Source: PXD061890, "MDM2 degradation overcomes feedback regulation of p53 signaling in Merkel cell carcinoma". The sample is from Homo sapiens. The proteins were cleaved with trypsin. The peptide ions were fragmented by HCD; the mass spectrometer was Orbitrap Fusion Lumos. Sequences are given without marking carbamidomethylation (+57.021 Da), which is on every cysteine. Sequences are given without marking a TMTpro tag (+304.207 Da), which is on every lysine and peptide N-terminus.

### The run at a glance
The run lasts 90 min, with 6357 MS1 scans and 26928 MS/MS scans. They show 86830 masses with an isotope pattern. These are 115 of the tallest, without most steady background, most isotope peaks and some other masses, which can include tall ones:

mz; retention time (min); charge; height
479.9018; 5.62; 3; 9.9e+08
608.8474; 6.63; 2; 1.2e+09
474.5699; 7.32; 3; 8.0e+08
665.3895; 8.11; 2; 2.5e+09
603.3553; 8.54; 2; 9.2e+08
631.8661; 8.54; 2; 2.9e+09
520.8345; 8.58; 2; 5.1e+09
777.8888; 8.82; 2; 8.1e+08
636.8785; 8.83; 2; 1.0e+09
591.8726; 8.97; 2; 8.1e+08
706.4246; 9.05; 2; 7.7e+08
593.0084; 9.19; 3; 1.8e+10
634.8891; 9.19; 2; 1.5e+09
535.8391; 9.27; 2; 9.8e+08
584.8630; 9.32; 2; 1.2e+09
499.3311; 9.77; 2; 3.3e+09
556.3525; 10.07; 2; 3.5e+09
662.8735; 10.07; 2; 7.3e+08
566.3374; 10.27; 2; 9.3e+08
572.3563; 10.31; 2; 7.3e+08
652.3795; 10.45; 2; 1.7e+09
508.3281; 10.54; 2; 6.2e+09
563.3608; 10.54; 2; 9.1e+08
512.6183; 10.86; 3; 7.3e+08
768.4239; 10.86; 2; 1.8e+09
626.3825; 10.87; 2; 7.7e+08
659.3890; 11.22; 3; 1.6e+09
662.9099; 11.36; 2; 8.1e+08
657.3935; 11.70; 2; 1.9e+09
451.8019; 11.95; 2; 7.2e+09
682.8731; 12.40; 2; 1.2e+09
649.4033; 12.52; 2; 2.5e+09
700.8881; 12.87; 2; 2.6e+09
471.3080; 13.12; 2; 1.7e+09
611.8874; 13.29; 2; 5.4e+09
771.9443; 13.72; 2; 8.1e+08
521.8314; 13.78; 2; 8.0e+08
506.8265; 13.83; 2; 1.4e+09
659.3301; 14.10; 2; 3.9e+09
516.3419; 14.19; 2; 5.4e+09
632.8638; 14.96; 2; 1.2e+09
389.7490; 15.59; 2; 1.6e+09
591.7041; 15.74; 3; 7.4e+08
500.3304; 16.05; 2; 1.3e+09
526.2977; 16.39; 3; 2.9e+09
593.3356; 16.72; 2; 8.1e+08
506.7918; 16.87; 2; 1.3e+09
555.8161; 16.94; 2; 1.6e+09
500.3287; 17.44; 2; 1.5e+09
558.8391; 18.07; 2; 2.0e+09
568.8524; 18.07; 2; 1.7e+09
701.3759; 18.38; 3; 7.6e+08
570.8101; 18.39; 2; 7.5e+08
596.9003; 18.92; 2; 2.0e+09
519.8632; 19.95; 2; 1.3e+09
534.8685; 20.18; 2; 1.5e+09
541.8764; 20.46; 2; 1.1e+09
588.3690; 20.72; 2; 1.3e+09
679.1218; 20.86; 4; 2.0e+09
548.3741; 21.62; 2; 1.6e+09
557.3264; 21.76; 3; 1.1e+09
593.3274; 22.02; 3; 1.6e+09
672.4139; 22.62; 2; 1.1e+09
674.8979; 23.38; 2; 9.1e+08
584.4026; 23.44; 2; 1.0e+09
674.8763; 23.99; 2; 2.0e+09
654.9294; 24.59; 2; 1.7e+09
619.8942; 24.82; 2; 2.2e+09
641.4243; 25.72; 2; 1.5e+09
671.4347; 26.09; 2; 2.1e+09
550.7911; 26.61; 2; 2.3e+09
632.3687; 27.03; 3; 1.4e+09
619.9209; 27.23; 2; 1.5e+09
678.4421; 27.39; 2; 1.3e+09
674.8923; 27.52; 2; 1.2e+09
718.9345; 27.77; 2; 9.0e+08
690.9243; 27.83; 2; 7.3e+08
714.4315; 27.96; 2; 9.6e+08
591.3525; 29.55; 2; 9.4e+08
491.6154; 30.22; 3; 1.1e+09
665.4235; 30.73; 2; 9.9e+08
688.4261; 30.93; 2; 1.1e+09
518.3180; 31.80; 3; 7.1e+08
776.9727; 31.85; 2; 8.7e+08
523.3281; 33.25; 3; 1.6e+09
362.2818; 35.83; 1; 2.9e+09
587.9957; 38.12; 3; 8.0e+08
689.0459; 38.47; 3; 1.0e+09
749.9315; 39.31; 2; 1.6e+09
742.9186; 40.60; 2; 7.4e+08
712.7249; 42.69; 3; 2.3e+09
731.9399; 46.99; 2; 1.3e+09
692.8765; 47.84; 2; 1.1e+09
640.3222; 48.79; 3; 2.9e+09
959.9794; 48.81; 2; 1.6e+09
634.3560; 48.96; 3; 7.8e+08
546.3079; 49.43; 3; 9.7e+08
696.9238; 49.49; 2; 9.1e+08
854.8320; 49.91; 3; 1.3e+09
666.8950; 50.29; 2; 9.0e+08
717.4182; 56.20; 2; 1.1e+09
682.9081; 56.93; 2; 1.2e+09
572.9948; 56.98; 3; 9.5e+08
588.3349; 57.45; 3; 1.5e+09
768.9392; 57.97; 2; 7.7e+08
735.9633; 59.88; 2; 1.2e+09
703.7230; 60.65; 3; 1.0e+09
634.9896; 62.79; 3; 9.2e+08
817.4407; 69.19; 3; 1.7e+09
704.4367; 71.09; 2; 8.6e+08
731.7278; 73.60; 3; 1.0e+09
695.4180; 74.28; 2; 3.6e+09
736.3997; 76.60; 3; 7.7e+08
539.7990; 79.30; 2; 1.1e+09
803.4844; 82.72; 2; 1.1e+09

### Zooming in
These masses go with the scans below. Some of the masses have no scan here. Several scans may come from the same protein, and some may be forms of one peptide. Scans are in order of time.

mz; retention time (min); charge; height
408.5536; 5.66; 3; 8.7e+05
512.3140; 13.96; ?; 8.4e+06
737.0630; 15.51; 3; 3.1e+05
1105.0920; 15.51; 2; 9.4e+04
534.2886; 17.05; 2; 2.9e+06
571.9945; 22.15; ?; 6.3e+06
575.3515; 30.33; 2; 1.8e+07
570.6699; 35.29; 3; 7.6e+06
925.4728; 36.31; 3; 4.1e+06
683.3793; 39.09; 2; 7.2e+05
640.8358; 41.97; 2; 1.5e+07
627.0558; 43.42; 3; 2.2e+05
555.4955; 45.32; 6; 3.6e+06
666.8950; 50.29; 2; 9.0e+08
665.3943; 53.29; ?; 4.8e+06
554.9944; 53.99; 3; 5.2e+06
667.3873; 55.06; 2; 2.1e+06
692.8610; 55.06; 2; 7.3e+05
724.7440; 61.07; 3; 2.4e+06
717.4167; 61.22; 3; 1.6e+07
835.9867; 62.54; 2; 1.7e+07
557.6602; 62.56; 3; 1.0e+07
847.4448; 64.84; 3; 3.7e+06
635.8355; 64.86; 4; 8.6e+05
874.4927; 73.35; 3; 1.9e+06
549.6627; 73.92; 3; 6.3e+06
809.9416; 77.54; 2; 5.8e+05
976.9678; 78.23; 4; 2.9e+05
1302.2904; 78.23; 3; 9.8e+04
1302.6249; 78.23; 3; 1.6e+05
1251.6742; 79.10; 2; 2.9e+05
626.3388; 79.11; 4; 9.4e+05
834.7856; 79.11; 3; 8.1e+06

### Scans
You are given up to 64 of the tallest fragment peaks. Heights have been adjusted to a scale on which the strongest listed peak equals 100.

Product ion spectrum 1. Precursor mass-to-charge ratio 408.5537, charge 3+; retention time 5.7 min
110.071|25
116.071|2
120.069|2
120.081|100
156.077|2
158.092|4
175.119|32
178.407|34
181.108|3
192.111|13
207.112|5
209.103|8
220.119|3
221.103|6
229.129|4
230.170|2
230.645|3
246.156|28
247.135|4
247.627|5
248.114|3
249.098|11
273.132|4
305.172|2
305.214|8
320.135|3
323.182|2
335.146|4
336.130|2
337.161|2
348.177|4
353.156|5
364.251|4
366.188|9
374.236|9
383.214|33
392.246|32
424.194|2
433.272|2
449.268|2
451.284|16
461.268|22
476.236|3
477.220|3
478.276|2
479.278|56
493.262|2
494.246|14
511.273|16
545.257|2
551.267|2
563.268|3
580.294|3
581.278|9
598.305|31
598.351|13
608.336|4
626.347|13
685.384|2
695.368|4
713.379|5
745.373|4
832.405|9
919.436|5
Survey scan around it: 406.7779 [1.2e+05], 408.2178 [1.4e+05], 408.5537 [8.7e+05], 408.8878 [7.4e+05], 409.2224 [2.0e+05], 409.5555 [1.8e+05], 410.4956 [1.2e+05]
Best hit: SSFSQHAR
ID confidence: 0.99
Interpreted peaks: 110.07 imm H, 120.08 imm F, 158.09 y1-NH3, 175.12 y1, 181.11 internal-HA-CO, 192.11 y3++, 209.10 internal-HA, 229.13 y2-NH3, 246.16 y2, 247.63 y4-NH3++, 305.21 cleaved tag, 335.15 internal-SQH-H2O, 337.16 internal-QHA, 353.16 internal-SQH, 364.25 a1, 366.19 y3-NH3, 383.21 y3, 392.25 b1, 424.19 internal-SQHA, 451.28 a2, 461.27 b2-H2O, 479.28 b2, 493.26 y4-H2O, 494.25 y4-NH3, 511.27 y4, 580.29 y5-H2O, 581.28 y5-NH3, 598.31 y5, 598.35 a3, 608.34 b3-H2O, 626.35 b3, 685.38 a4, 695.37 b4-H2O, 713.38 b4, 745.37 y6, 832.41 y7

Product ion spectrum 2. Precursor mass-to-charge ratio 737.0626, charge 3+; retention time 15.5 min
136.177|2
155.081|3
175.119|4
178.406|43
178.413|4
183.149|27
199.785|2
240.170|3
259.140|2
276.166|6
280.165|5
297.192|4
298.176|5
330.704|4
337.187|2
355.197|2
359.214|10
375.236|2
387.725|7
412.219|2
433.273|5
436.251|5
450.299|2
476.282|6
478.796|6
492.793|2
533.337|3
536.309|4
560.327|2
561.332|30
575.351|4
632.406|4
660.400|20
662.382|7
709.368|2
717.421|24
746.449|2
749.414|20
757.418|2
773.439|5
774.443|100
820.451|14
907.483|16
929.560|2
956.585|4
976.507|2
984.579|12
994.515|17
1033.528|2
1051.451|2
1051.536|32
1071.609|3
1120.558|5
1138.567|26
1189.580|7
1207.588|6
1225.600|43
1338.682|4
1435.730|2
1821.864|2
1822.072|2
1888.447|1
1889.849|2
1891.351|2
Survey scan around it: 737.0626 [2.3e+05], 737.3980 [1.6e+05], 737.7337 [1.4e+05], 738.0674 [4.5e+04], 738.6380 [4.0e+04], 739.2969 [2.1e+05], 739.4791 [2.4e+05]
Best hit: GAQVGGPISSGSSASSVTVTR
ID confidence: 0.99
Interpreted peaks: 155.08 internal-GP, 175.12 y1, 259.14 y2-NH3, 276.17 y2, 280.17 internal-PIS-H2O, 298.18 internal-PIS, 355.20 internal-GPIS, 375.24 y3, 433.27 b2, 476.28 y4, 533.34 a3, 561.33 b3, 575.35 y5, 632.41 a4, 660.40 b4, 662.38 y6, 709.37 y15-H2O++, 717.42 b5, 746.45 a6, 749.41 y7, 757.42 b6-NH3, 774.44 b6, 820.45 y8, 907.48 y9, 956.59 a8, 976.51 y10-H2O, 984.58 b8, 994.52 y10, 1033.53 y11-H2O, 1051.54 y11, 1071.61 b9, 1120.56 y12-H2O, 1138.57 y12, 1207.59 y13-H2O, 1225.60 y13, 1338.68 y14, 1435.73 y15

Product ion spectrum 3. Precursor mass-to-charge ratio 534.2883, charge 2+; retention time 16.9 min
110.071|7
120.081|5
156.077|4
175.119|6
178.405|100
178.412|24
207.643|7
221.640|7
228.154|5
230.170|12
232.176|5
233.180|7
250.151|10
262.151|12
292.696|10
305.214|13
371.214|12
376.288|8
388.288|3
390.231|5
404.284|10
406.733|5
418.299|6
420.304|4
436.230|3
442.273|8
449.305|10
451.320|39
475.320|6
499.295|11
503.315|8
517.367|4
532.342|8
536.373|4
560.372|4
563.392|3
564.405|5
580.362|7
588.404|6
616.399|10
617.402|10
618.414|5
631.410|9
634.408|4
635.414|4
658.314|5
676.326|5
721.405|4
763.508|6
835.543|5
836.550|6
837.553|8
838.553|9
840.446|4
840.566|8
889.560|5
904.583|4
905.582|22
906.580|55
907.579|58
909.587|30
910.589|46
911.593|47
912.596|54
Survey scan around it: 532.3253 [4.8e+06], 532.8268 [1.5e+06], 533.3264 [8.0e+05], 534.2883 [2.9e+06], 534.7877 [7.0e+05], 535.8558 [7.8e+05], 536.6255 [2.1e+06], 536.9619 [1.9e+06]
Best hit: unknown

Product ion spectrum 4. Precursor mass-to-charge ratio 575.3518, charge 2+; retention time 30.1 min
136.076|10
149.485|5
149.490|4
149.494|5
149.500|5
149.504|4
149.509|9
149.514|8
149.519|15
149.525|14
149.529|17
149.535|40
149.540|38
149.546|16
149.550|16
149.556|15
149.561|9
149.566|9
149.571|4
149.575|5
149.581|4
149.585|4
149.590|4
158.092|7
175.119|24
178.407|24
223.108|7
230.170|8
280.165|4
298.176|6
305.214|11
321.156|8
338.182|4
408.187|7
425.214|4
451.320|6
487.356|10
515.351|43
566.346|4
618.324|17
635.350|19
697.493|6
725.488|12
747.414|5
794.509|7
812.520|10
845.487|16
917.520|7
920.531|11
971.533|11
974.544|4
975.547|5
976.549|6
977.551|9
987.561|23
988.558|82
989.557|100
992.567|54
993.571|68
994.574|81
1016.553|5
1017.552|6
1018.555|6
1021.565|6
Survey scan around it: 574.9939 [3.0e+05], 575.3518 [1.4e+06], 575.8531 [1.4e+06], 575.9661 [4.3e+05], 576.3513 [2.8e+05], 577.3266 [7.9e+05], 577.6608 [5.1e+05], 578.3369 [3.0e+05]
Best hit: PLPLSYR
ID confidence: 0.95
Interpreted peaks: 136.08 imm Y, 158.09 y1-NH3, 175.12 y1, 305.21 cleaved tag, 321.16 y2-NH3, 338.18 y2, 408.19 y3-NH3, 425.21 y3, 487.36 a2, 515.35 b2, 566.35 precursor-H2O++, 618.32 y5-NH3, 635.35 y5, 697.49 a4, 725.49 b4, 794.51 b5-H2O, 812.52 b5

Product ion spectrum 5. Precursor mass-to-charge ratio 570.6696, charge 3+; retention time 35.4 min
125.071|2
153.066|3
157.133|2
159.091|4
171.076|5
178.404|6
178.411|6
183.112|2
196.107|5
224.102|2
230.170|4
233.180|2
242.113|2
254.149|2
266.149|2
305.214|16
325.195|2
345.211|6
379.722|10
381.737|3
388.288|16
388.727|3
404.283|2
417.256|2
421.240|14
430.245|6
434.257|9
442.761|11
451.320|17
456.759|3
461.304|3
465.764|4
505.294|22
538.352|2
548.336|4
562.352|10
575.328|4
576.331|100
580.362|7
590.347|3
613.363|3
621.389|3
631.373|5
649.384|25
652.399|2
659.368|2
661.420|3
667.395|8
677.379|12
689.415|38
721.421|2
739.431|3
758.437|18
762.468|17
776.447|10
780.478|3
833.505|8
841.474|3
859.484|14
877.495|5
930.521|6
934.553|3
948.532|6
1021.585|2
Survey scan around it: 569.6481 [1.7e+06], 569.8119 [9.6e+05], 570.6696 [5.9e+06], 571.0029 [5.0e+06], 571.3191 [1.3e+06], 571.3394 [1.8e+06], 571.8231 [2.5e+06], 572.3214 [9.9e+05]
Best hit: no peptide assigned

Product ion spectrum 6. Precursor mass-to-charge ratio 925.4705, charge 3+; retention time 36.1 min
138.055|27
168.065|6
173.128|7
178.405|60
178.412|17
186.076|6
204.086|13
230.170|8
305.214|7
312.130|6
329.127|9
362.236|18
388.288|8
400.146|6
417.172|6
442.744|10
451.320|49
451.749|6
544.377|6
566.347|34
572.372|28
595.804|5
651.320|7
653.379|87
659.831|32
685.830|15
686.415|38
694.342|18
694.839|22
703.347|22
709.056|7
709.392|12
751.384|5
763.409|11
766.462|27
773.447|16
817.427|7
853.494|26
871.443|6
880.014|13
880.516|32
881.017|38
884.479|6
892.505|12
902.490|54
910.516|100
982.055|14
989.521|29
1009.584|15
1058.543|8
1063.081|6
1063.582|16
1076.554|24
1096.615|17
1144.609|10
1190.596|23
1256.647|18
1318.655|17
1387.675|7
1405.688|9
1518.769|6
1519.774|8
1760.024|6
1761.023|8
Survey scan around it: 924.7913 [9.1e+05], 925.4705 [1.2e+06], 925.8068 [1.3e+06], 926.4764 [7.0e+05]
Best hit: GPLNSESSNQSLCSVGSLSDK
ID confidence: 0.90
Interpreted peaks: 305.21 cleaved tag, 362.24 b1, 417.17 internal-SSNQ, 451.32 y1, 544.38 a3, 566.35 y2, 572.37 b3, 653.38 y3, 686.42 b4, 766.46 y4, 773.45 b5, 853.49 y5, 884.48 b6-H2O, 892.51 y6-H2O, 902.49 b6, 910.52 y6, 989.52 b7, 1009.58 y7, 1058.54 b8-H2O, 1076.55 b8, 1096.62 y8, 1190.60 b9, 1256.65 y9, 1318.66 b10, 1387.68 b11-H2O, 1405.69 b11, 1518.77 b12, 1519.77 b12 isotope

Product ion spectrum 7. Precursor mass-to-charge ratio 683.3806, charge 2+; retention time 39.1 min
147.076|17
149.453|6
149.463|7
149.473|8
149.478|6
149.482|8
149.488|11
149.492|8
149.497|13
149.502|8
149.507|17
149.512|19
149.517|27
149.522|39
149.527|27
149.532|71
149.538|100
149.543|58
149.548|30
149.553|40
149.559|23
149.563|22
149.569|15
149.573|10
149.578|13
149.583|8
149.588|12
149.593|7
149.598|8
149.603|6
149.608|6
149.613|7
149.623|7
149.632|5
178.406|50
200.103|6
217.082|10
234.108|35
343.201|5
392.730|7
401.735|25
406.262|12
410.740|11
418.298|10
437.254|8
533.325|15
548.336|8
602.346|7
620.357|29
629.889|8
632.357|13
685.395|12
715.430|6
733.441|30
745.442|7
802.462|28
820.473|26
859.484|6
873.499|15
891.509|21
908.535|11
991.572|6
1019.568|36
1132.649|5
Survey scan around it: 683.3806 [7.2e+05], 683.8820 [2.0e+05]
Best hit: IDSLSAQLSQ
ID confidence: 0.99
Interpreted peaks: 147.08 y1, 217.08 y2-NH3, 234.11 y2, 418.30 b1, 533.33 b2, 602.35 b3-H2O, 620.36 b3, 715.43 b4-H2O, 733.44 b4, 802.46 b5-H2O, 820.47 b5, 873.50 b6-H2O, 891.51 b6, 991.57 a7, 1019.57 b7, 1132.65 b8

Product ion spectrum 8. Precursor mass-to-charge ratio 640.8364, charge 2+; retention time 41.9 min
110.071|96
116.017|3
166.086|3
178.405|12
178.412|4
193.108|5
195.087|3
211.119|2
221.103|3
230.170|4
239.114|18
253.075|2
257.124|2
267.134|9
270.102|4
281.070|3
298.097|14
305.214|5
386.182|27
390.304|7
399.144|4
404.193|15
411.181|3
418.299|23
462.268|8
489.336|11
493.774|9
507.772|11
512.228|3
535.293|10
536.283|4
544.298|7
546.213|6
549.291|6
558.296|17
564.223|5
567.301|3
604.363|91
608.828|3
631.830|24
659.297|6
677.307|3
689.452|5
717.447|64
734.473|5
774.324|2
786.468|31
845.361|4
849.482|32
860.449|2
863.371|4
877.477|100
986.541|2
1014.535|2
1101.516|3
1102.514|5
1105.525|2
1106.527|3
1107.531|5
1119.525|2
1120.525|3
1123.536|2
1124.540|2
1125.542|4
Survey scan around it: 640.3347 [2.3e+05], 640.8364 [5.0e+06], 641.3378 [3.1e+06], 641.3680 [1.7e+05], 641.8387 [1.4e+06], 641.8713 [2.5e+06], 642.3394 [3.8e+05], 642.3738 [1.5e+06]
Best hit: unidentified

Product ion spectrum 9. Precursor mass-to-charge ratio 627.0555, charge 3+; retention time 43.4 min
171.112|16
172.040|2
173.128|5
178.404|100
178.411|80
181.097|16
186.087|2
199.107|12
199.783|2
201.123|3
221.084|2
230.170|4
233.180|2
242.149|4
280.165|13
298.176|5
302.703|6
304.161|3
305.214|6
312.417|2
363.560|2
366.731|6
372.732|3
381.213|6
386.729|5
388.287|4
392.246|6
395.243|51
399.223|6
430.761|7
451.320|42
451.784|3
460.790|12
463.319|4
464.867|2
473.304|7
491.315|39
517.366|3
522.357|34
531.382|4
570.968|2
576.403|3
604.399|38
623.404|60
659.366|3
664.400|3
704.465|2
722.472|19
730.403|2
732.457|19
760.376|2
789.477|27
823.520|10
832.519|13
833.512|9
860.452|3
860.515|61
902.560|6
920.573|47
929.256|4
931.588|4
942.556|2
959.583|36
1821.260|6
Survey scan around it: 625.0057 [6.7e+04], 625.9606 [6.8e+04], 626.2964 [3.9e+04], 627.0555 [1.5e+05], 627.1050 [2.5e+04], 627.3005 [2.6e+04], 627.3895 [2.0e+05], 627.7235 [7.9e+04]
Best hit: SVLQGAVPTVTAK
ID confidence: 0.99
Interpreted peaks: 171.11 internal-AV, 173.13 internal-TV-CO, 181.10 internal-PT-H2O, 186.09 internal-QG, 199.11 internal-PT, 201.12 internal-TV, 242.15 internal-LQ, 280.17 internal-VPT-H2O, 298.18 internal-VPT, 305.21 cleaved tag, 392.25 b1, 399.22 internal-PTVT, 451.32 y1, 451.78 y6-H2O++, 460.79 y6++, 463.32 a2, 473.30 b2-H2O, 491.32 b2, 522.36 y2, 576.40 a3, 604.40 b3, 623.40 y3, 704.47 y4-H2O, 722.47 y4, 732.46 b4, 789.48 b5, 823.52 y5, 832.52 a6, 860.52 b6, 902.56 y6-H2O, 920.57 y6, 931.59 a7, 942.56 b7-NH3, 959.58 b7

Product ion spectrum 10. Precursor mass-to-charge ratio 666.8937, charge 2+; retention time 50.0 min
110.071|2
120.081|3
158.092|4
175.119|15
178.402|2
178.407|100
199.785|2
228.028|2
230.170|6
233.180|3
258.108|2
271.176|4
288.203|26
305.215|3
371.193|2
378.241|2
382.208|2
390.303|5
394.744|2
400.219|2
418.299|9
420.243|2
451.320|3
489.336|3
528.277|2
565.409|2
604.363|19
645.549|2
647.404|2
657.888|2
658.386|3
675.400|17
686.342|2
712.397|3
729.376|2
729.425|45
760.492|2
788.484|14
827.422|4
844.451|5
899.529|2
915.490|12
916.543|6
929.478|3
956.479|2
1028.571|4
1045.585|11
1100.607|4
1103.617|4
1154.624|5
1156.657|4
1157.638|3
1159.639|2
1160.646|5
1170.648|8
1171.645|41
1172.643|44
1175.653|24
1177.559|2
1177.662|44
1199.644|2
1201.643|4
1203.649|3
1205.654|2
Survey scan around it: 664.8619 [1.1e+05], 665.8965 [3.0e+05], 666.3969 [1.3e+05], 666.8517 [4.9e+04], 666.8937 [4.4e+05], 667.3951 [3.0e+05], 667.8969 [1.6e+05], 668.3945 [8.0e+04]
Best hit: LADALQELR
ID confidence: 0.99
Interpreted peaks: 158.09 y1-NH3, 175.12 y1, 258.11 internal-ADA, 271.18 y2-NH3, 288.20 y2, 305.22 cleaved tag, 371.19 internal-LQE, 390.30 a1, 400.22 y3-NH3, 418.30 b1, 489.34 b2, 528.28 y4-NH3, 604.36 b3, 647.40 a4, 657.89 precursor-H2O++, 658.39 y5, 675.40 b4, 712.40 y6-NH3, 729.43 y6, 760.49 a5, 788.48 b5, 827.42 y7-NH3, 844.45 y7, 915.49 y8, 916.54 b6, 1045.59 b7

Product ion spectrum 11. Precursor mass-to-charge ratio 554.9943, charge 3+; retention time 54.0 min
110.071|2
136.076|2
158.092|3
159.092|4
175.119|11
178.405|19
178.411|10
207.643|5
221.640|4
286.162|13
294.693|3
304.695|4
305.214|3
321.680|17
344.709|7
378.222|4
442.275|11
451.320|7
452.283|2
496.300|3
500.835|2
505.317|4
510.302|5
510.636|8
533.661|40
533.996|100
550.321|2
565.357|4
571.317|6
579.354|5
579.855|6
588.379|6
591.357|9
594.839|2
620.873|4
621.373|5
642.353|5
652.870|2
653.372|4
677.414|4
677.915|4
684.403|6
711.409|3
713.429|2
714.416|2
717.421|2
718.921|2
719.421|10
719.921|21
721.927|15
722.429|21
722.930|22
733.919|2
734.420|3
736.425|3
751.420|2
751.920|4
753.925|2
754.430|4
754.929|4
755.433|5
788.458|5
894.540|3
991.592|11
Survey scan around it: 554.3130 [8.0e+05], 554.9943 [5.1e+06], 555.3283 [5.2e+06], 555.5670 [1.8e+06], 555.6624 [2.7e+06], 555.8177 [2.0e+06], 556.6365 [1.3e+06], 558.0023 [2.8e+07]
Best hit: FRPPLLEM(+15.99)LAR
ID confidence: 0.90
Interpreted peaks: 158.09 y1-NH3, 175.12 y1, 304.70 b2++, 305.21 cleaved tag, 344.71 b3-NH3++, 442.28 y4-CH4SO, 452.28 b1, 533.66 precursor-CH4SO+++, 571.32 y5-CH4SO, 579.35 b7++, 579.86 b7++ isotope, 591.36 b2-NH3, 652.87 b8++, 684.40 y6-CH4SO, 736.43 b10-NH3++, 894.54 y8-CH4SO, 991.59 y9-CH4SO

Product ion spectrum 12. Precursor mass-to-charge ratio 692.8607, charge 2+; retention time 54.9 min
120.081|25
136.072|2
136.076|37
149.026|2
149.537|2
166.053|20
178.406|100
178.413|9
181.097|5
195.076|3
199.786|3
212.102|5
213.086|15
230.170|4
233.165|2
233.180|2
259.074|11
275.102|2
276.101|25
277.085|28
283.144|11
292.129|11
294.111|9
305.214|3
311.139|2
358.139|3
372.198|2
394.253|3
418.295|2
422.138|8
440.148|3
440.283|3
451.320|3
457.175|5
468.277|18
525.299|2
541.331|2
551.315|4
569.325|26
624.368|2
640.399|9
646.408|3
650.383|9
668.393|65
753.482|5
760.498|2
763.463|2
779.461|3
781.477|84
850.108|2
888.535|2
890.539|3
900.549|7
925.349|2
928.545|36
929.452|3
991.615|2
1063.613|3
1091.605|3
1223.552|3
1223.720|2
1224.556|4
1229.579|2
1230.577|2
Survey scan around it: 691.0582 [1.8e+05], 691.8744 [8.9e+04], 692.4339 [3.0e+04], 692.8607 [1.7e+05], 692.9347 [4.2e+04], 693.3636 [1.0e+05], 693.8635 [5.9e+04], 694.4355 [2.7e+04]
Best hit: YTVLFYQM(+15.99)
ID confidence: 0.99
Interpreted peaks: 120.08 imm F, 136.08 imm Y, 166.05 y1, 276.10 y2-H2O, 277.09 y2-NH3, 283.14 internal-FY-CO, 292.13 internal-YQ, 294.11 y2, 305.21 cleaved tag, 311.14 internal-FY, 440.15 y3-NH3, 440.28 a1, 457.18 y3, 468.28 b1, 541.33 a2, 551.32 b2-H2O, 569.33 b2, 640.40 a3, 650.38 b3-H2O, 668.39 b3, 753.48 a4, 763.46 b4-H2O, 781.48 b4, 900.55 a5, 928.55 b5, 1063.61 a6, 1091.61 b6

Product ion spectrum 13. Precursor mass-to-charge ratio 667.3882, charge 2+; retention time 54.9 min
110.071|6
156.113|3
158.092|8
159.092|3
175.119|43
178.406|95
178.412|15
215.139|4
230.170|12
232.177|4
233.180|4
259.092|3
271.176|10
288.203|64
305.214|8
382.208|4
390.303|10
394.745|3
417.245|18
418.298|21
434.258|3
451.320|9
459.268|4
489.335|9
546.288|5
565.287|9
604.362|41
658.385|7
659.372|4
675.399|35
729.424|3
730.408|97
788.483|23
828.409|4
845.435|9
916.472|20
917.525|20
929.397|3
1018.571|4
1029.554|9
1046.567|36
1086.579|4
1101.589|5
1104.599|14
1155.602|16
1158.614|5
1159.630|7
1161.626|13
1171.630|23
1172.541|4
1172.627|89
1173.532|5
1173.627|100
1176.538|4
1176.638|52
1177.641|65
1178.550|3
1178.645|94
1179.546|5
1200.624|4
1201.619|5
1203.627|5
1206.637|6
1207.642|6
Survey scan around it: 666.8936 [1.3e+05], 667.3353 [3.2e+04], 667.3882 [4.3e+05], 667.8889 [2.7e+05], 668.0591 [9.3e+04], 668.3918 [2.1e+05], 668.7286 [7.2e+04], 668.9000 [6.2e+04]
Compared with scan 10, this peptide measures about 0.99 Da heavier. Shared peaks include that scan's b1, b2, b3, b4, b5, y1 and y2. Moved by the same mass: that scan's b6 to 917.53, b7 to 1046.57, y5 to 659.37, y6 to 730.41, y7 to 845.44.
Best hit: LADALQ(+0.98)ELR
ID confidence: 0.99
Interpreted peaks: 158.09 y1-NH3, 175.12 y1, 259.09 internal-Q(+0.98)E, 271.18 y2-NH3, 288.20 y2, 305.21 cleaved tag, 390.30 a1, 417.25 y3, 418.30 b1, 489.34 b2, 546.29 y4, 604.36 b3, 658.39 precursor-H2O++, 659.37 y5, 675.40 b4, 730.41 y6, 788.48 b5, 828.41 y7-NH3, 845.44 y7, 916.47 y8, 917.53 b6, 1018.57 a7, 1046.57 b7

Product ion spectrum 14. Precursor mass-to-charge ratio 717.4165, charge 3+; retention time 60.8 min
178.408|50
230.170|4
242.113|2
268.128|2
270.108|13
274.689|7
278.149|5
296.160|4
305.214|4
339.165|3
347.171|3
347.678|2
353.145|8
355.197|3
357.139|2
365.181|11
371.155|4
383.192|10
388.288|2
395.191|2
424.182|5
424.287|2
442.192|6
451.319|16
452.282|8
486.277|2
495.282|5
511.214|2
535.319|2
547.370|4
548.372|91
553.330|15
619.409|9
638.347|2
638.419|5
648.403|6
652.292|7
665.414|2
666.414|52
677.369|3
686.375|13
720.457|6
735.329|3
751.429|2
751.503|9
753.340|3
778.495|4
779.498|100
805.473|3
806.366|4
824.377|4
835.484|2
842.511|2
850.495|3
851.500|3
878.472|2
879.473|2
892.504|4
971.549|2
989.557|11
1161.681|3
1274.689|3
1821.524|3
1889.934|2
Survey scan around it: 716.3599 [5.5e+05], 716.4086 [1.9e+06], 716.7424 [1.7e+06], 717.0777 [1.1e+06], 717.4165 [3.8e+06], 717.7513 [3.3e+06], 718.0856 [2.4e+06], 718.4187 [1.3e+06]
Best hit: FTLLPPTSPGDTAPK
ID confidence: 0.99
Interpreted peaks: 242.11 internal-SPG, 270.11 internal-PGD, 274.69 y2++, 278.15 internal-PPT-H2O, 296.16 internal-PPT, 305.21 cleaved tag, 357.14 internal-SPGD, 371.16 internal-PGDT, 383.19 internal-PPTS, 424.29 a1, 442.19 internal-PGDTA, 451.32 y1, 452.28 b1, 486.28 y7-H2O++, 495.28 y7++, 535.32 b2-H2O, 548.37 y2, 553.33 b2, 619.41 y3, 638.42 a3, 648.40 b3-H2O, 666.41 b3, 677.37 y11-H2O++, 686.38 y11++, 720.46 y4, 751.50 a4, 779.50 b4, 835.48 y5, 892.50 y6, 971.55 y7-H2O, 989.56 y7, 1161.68 b8, 1274.69 y10

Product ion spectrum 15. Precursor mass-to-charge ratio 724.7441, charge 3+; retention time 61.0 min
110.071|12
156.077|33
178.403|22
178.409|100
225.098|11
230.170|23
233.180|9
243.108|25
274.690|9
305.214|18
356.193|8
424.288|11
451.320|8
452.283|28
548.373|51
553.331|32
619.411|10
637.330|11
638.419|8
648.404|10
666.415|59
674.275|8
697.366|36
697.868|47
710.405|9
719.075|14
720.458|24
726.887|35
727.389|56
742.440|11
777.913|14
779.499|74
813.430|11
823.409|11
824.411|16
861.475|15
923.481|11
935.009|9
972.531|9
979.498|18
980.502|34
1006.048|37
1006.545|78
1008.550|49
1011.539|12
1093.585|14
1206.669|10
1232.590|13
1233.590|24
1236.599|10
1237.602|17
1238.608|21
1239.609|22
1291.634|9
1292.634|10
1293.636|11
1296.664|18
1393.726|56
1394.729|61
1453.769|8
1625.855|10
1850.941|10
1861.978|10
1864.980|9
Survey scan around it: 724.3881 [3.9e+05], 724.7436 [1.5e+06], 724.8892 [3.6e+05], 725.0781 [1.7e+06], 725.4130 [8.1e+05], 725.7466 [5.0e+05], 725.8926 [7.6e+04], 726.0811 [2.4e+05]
Against scan 14, the neutral mass is about 21.98 Da heavier. The peaks in common include scan 14's b2, b3, b4, y1, y2, y2++, y3 and y4. Shifted by that mass, divided by the ion's charge: scan 14's y7 to 1011.54, y10 to 1296.66, y11++ to 697.37.
Best hit: FTLLPPTSPGDTAPK, carrying a sodium ion in place of a proton (+21.982 Da) at an undetermined site
ID confidence: 0.90
Interpreted peaks: 274.69 y2++, 305.21 cleaved tag, 424.29 a1, 451.32 y1, 452.28 b1, 548.37 y2, 553.33 b2, 619.41 y3, 638.42 a3, 648.40 b3-H2O, 666.42 b3, 697.37 y11++, 697.87 y11++ isotope, 719.08 precursor-NH3+++, 720.46 y4, 779.50 b4, 1011.54 y7, 1296.66 y10, 1393.73 y11, 1394.73 y11 isotope

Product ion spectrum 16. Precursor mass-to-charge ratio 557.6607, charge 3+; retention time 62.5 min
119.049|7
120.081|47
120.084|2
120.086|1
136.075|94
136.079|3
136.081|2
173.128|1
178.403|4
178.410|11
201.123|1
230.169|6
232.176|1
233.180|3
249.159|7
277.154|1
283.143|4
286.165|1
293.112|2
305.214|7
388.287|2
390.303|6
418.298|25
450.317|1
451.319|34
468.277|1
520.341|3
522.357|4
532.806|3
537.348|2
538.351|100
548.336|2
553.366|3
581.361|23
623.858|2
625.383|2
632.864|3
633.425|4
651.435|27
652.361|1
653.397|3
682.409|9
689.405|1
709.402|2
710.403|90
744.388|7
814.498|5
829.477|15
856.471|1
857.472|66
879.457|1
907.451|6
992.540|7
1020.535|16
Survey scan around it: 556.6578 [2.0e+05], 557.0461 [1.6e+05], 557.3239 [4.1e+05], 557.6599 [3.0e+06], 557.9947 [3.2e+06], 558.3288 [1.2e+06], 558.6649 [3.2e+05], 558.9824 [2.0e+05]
Best hit: LYEFYLSK
ID confidence: 0.99
Interpreted peaks: 120.08 imm F, 136.08 imm Y, 173.13 internal-LS-CO, 201.12 internal-LS, 249.16 internal-YL-CO, 277.15 internal-YL, 293.11 internal-YE, 305.21 cleaved tag, 390.30 a1, 418.30 b1, 451.32 y1, 520.34 y2-H2O, 538.35 y2, 553.37 a2, 581.36 b2, 633.43 y3-H2O, 651.44 y3, 682.41 a3, 710.40 b3, 814.50 y4, 829.48 a4, 857.47 b4, 992.54 a5, 1020.54 b5

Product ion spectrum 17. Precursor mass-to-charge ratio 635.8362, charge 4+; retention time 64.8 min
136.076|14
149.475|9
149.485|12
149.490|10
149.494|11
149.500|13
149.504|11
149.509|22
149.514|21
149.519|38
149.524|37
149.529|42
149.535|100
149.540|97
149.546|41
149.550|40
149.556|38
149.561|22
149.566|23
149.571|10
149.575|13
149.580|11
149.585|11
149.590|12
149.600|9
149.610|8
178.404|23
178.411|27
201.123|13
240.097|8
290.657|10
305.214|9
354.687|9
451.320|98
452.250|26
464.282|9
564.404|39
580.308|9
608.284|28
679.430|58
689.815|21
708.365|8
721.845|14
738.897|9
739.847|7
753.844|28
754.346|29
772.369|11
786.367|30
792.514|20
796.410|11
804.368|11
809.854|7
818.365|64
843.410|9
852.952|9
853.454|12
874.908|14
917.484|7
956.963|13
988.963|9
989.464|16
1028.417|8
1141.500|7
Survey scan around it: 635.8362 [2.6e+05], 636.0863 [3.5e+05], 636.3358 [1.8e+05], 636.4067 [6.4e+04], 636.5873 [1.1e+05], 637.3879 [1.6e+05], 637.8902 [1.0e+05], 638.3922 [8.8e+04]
Best hit: M(+15.99)QQQLDEYQELLDIK plus a sodium ion in place of a proton (+21.982 Da), site not determined
ID confidence: 0.90
Interpreted peaks: 136.08 imm Y, 305.21 cleaved tag, 451.32 y1, 452.25 b1, 564.40 y2, 580.31 b2, 679.43 y3, 708.37 b3, 738.90 y9++, 792.51 y4, 796.41 y10++, 852.95 y11++, 853.45 y11++ isotope

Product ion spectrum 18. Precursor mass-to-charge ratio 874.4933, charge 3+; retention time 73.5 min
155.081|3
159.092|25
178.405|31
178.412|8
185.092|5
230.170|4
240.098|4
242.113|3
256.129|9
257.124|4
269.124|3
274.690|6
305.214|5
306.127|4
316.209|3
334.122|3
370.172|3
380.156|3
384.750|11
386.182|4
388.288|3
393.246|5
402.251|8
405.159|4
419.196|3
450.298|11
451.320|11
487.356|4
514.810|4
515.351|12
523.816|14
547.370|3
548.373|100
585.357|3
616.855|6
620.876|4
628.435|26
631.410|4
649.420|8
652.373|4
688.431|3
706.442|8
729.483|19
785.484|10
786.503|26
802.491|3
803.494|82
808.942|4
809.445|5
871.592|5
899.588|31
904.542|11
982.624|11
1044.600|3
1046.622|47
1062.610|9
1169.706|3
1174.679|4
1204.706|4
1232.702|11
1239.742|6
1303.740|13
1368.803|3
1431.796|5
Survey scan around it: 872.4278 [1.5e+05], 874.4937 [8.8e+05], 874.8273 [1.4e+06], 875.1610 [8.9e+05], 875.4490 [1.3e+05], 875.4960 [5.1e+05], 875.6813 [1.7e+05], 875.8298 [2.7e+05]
Best hit: PLLTGLM(+15.99)WAQQGTTPGTPK
ID confidence: 0.99
Interpreted peaks: 155.08 internal-PG, 159.09 imm W, 256.13 internal-TPG, 257.12 internal-QQ, 274.69 y2++, 305.21 cleaved tag, 306.13 internal-M(+15.99)W-CO, 316.21 y3-H2O++, 334.12 internal-M(+15.99)W, 386.18 internal-WAQ, 393.25 y5-H2O++, 402.25 y5++, 405.16 internal-M(+15.99)WA, 419.20 internal-TGLM(+15.99), 451.32 y1, 487.36 a2, 515.35 b2, 548.37 y2, 628.44 b3, 631.41 y3-H2O, 649.42 y3, 688.43 y4-H2O, 706.44 y4, 729.48 b4, 785.48 y5-H2O, 786.50 b5, 803.49 y5, 871.59 a6, 899.59 b6, 904.54 y6, 982.62 b7-CH4SO, 1044.60 y8-H2O, 1046.62 b7, 1062.61 y8, 1204.71 a8, 1232.70 b8, 1239.74 b9-CH4SO, 1303.74 b9, 1431.80 b10

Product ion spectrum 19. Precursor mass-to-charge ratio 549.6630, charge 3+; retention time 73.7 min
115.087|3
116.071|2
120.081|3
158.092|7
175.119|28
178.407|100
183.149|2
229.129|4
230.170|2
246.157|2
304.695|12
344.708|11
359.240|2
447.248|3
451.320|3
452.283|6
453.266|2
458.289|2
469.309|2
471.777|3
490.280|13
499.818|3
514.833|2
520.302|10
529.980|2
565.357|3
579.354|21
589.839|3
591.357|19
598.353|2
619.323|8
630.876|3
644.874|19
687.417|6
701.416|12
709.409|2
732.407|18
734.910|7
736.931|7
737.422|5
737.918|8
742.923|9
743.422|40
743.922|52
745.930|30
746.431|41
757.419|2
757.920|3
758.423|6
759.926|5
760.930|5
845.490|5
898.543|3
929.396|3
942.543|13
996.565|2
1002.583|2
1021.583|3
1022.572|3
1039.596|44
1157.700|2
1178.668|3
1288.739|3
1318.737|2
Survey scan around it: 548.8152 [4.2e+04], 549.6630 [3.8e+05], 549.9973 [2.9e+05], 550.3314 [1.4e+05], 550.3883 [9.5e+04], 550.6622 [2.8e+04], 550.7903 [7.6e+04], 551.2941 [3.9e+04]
Relative to scan 11, the neutral mass is about 15.99 Da lighter. Shared peaks include scan 11's b1, b2++, b7++ and y1. Shifted by that mass, divided by the ion's charge: scan 11's b8++ to 644.87.
Best hit: FRPPLLEMLAR
ID confidence: 0.99
Interpreted peaks: 120.08 imm F, 158.09 y1-NH3, 175.12 y1, 229.13 y2-NH3, 246.16 y2, 304.70 b2++, 344.71 b3-NH3++, 359.24 y3, 452.28 b1, 458.29 b5++, 471.78 y8++, 490.28 y4, 514.83 b6++, 520.30 y9++, 579.35 b7++, 589.84 y10-NH3++, 591.36 b2-NH3, 598.35 y10++, 619.32 y5, 644.87 b8++, 701.42 b9++, 732.41 y6, 736.93 b10++, 845.49 y7, 898.54 b5-NH3, 942.54 y8, 1021.58 y9-H2O, 1022.57 y9-NH3, 1039.60 y9, 1157.70 b7, 1178.67 y10-NH3, 1288.74 b8

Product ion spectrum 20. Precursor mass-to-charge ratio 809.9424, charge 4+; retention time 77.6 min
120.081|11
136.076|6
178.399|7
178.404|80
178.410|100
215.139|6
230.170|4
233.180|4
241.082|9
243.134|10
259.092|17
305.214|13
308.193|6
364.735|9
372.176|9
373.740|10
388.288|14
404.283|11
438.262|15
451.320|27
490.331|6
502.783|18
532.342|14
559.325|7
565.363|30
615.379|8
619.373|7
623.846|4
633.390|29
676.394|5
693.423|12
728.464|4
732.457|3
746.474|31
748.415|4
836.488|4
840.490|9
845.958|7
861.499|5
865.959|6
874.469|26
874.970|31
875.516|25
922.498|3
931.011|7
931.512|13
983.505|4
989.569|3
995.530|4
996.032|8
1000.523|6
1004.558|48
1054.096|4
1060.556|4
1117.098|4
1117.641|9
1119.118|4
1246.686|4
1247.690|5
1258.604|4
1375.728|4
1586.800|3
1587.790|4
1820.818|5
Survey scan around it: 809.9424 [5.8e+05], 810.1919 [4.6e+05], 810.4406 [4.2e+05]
Best hit: VQTLEELEELGKEECFQNK selected as M+1
ID confidence: 0.99
Interpreted peaks: 120.08 imm F, 215.14 internal-TL, 241.08 internal-EE-H2O, 243.13 internal-LE, 259.09 internal-EE, 305.21 cleaved tag, 372.18 internal-LEE, 404.28 b1, 451.32 y1, 490.33 internal-GK, 532.34 b2, 565.36 y2, 615.38 b3-H2O, 619.37 internal-GKE, 633.39 b3, 676.39 y3-NH3, 693.42 y3, 728.46 b4-H2O, 732.46 internal-ELGK, 746.47 b4, 748.42 internal-GKEE, 840.49 y4, 845.96 y8++, 865.96 y9-NH3++, 874.47 y9++, 874.97 y9++ isotope, 875.52 b5, 922.50 y10-NH3++, 931.01 y10++, 931.51 y10++ isotope, 989.57 b12++, 995.53 y11++, 996.03 y11++ isotope, 1000.52 y5, 1004.56 b6, 1054.10 b13++, 1117.64 b7, 1246.69 b8, 1247.69 b8 isotope, 1258.60 y7, 1375.73 b9

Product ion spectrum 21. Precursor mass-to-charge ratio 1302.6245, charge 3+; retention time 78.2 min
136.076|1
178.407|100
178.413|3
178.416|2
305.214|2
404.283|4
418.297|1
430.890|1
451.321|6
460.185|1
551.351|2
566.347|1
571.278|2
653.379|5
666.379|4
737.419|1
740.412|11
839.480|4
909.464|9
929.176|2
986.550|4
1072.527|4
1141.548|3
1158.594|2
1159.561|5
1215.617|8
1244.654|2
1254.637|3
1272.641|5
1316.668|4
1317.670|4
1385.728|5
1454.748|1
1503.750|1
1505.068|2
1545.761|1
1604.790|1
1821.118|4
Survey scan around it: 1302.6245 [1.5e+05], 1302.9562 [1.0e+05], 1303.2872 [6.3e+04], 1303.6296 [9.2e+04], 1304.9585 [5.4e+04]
Best hit: VFDAGDYSLLCSGPSENGQTWTGGDFVSSDK selected as M+1
ID confidence: 0.95
Interpreted peaks: 136.08 imm Y, 305.21 cleaved tag, 404.28 b1, 451.32 y1, 551.35 b2, 566.35 y2, 653.38 y3, 666.38 b3, 737.42 b4, 740.41 y4, 839.48 y5, 909.46 b6, 986.55 y6, 1072.53 b7, 1141.55 b8-H2O, 1158.59 y8, 1159.56 b8, 1215.62 y9, 1244.65 a9, 1254.64 b9-H2O, 1272.64 b9, 1316.67 y10, 1317.67 y10 isotope, 1385.73 b10, 1545.76 b11

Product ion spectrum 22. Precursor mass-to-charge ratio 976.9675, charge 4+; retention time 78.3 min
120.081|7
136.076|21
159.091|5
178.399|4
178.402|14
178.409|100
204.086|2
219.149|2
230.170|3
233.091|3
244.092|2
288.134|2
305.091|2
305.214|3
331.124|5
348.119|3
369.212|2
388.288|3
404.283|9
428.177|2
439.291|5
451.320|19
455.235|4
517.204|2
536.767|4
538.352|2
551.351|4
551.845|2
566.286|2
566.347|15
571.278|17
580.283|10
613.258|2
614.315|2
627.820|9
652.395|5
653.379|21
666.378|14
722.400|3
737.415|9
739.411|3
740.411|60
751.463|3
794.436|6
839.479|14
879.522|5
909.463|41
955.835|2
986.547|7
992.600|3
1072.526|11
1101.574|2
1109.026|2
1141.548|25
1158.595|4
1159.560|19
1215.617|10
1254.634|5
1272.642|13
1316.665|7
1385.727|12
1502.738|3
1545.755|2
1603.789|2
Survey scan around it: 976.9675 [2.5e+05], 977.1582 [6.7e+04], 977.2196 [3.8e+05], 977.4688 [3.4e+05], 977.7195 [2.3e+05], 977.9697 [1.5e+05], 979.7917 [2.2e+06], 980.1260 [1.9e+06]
Best hit: VFDAGDYSLLCSGPSENGQTWTGGDFVSSDK
ID confidence: 0.99
Interpreted peaks: 120.08 imm F, 136.08 imm Y, 159.09 imm W, 244.09 internal-EN, 288.13 internal-TW, 305.09 internal-CSG, 305.21 cleaved tag, 331.12 internal-SEN, 404.28 b1, 428.18 internal-PSEN, 451.32 y1, 551.35 b2, 566.35 y2, 613.26 internal-PSENGQ, 653.38 y3, 666.38 b3, 722.40 y4-H2O, 737.42 b4, 740.41 y4, 794.44 b5, 839.48 y5, 909.46 b6, 986.55 y6, 1072.53 b7, 1101.57 y7, 1141.55 b8-H2O, 1158.60 y8, 1159.56 b8, 1215.62 y9, 1254.63 b9-H2O, 1272.64 b9, 1316.67 y10, 1385.73 b10, 1502.74 y11, 1545.76 b11, 1603.79 y12

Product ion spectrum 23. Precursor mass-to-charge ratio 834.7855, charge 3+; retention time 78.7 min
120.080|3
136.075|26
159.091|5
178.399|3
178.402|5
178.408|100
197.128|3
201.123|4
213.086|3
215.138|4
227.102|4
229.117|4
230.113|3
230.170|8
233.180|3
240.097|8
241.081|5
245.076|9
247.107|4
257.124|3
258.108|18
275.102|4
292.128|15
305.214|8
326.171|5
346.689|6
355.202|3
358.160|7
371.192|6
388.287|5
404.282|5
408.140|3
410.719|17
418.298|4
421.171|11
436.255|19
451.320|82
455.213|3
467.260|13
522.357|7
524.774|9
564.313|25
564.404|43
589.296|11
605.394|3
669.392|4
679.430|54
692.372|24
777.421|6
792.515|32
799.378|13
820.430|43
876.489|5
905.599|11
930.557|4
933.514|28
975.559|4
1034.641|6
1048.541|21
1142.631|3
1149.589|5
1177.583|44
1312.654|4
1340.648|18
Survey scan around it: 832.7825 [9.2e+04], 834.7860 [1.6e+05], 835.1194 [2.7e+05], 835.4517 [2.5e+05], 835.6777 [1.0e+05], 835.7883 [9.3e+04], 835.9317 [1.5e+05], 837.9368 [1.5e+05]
Against scan 17, the neutral mass is about 37.98 Da lighter. Recurring here: scan 17's y1, y2, y3 and y4.
Best hit: MQQQLDEYQELLDIK
ID confidence: 0.99
Interpreted peaks: 136.08 imm Y, 201.12 internal-LD-CO, 229.12 internal-LD, 230.11 internal-QE-CO, 240.10 internal-QE-H2O, 245.08 internal-DE, 257.12 internal-QQ, 258.11 internal-QE, 292.13 internal-YQ, 305.21 cleaved tag, 358.16 internal-LDE, 371.19 internal-QEL, 408.14 internal-DEY, 421.17 internal-EYQ, 436.26 b1, 451.32 y1, 564.31 b2, 564.40 y2, 679.43 y3, 692.37 b3, 792.52 y4, 820.43 b4, 905.60 y5, 933.51 b5, 1034.64 y6, 1048.54 b6, 1149.59 a7, 1177.58 b7, 1312.65 a8, 1340.65 b8

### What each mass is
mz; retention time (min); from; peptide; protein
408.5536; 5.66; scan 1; SSFSQHAR; LMNA
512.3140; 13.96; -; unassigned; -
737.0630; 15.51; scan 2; GAQVGGPISSGSSASSVTVTR; LMNA
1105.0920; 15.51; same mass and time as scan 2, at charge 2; GAQVGGPISSGSSASSVTVTR; LMNA
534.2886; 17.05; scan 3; unassigned; -
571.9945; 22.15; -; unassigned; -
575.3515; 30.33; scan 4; PLPLSYR; MOGS (or a close relative)
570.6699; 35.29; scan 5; unassigned; -
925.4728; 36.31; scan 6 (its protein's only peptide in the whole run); GPLNSESSNQSLCSVGSLSDK; TLK2 (rests on one peptide)
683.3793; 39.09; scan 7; IDSLSAQLSQ; LMNA
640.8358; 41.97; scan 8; unassigned; -
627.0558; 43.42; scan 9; SVLQGAVPTVTAK; ZMYM4
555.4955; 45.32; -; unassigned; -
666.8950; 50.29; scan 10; LADALQELR; LMNA
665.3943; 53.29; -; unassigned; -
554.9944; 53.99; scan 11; FRPPLLEM(+15.99)LAR; WDR7
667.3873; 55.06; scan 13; LADALQ(+0.98)ELR; LMNA
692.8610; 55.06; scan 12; YTVLFYQM(+15.99); ZMYM4
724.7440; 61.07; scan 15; FTLLPPTSPGDTAPK, carrying a sodium ion in place of a proton (+21.982 Da) at an undetermined site; MOGS
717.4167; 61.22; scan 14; FTLLPPTSPGDTAPK; MOGS
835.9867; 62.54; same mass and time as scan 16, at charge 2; LYEFYLSK; ZMYM4
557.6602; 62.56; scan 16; LYEFYLSK; ZMYM4
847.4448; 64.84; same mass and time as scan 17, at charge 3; M(+15.99)QQQLDEYQELLDIK and a sodium ion in place of a proton (+21.982 Da), position not fixed by the fragments; LMNA
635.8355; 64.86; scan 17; M(+15.99)QQQLDEYQELLDIK with a sodium ion in place of a proton (+21.982 Da) (unlocalised); LMNA
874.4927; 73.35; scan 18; PLLTGLM(+15.99)WAQQGTTPGTPK; MOGS
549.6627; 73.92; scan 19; FRPPLLEMLAR; WDR7
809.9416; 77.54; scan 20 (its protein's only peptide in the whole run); VQTLEELEELGKEECFQNK selected as M+1; UTP14A (rests on one peptide)
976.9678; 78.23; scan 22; VFDAGDYSLLCSGPSENGQTWTGGDFVSSDK; WDR7
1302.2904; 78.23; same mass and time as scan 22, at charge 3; VFDAGDYSLLCSGPSENGQTWTGGDFVSSDK; WDR7
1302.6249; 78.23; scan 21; VFDAGDYSLLCSGPSENGQTWTGGDFVSSDK selected as M+1; WDR7
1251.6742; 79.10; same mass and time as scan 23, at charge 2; MQQQLDEYQELLDIK; LMNA
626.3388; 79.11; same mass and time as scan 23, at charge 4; MQQQLDEYQELLDIK; LMNA
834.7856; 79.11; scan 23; MQQQLDEYQELLDIK; LMNA

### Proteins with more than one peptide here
- Scans 1, 2, 7, 10, 13, 17 and 23: 5 peptides of Prelamin-A/C (LMNA, P02545). These scans cover residues 241-249, 299-308, 352-366, 428-435 and 604-624 of its 664 residues.
- Scans 4, 14, 15 and 18: 3 peptides of Mannosyl-oligosaccharide glucosidase (MOGS, Q13724). These scans cover residues 114-132, 242-256 and 555-561 of its 837 residues. 1 of the peptides could also come from a close relative.
- Scans 9, 12 and 16: 3 peptides of Zinc finger MYM-type protein 4 (ZMYM4, Q5VZL5). These scans cover residues 806-813, 906-918 and 1472-1479 of its 1548 residues.
- Scans 11, 19, 21 and 22: 2 peptides of WD repeat-containing protein 7 (WDR7, Q9Y4E6). These scans cover residues 240-270 and 1004-1014 of its 1490 residues.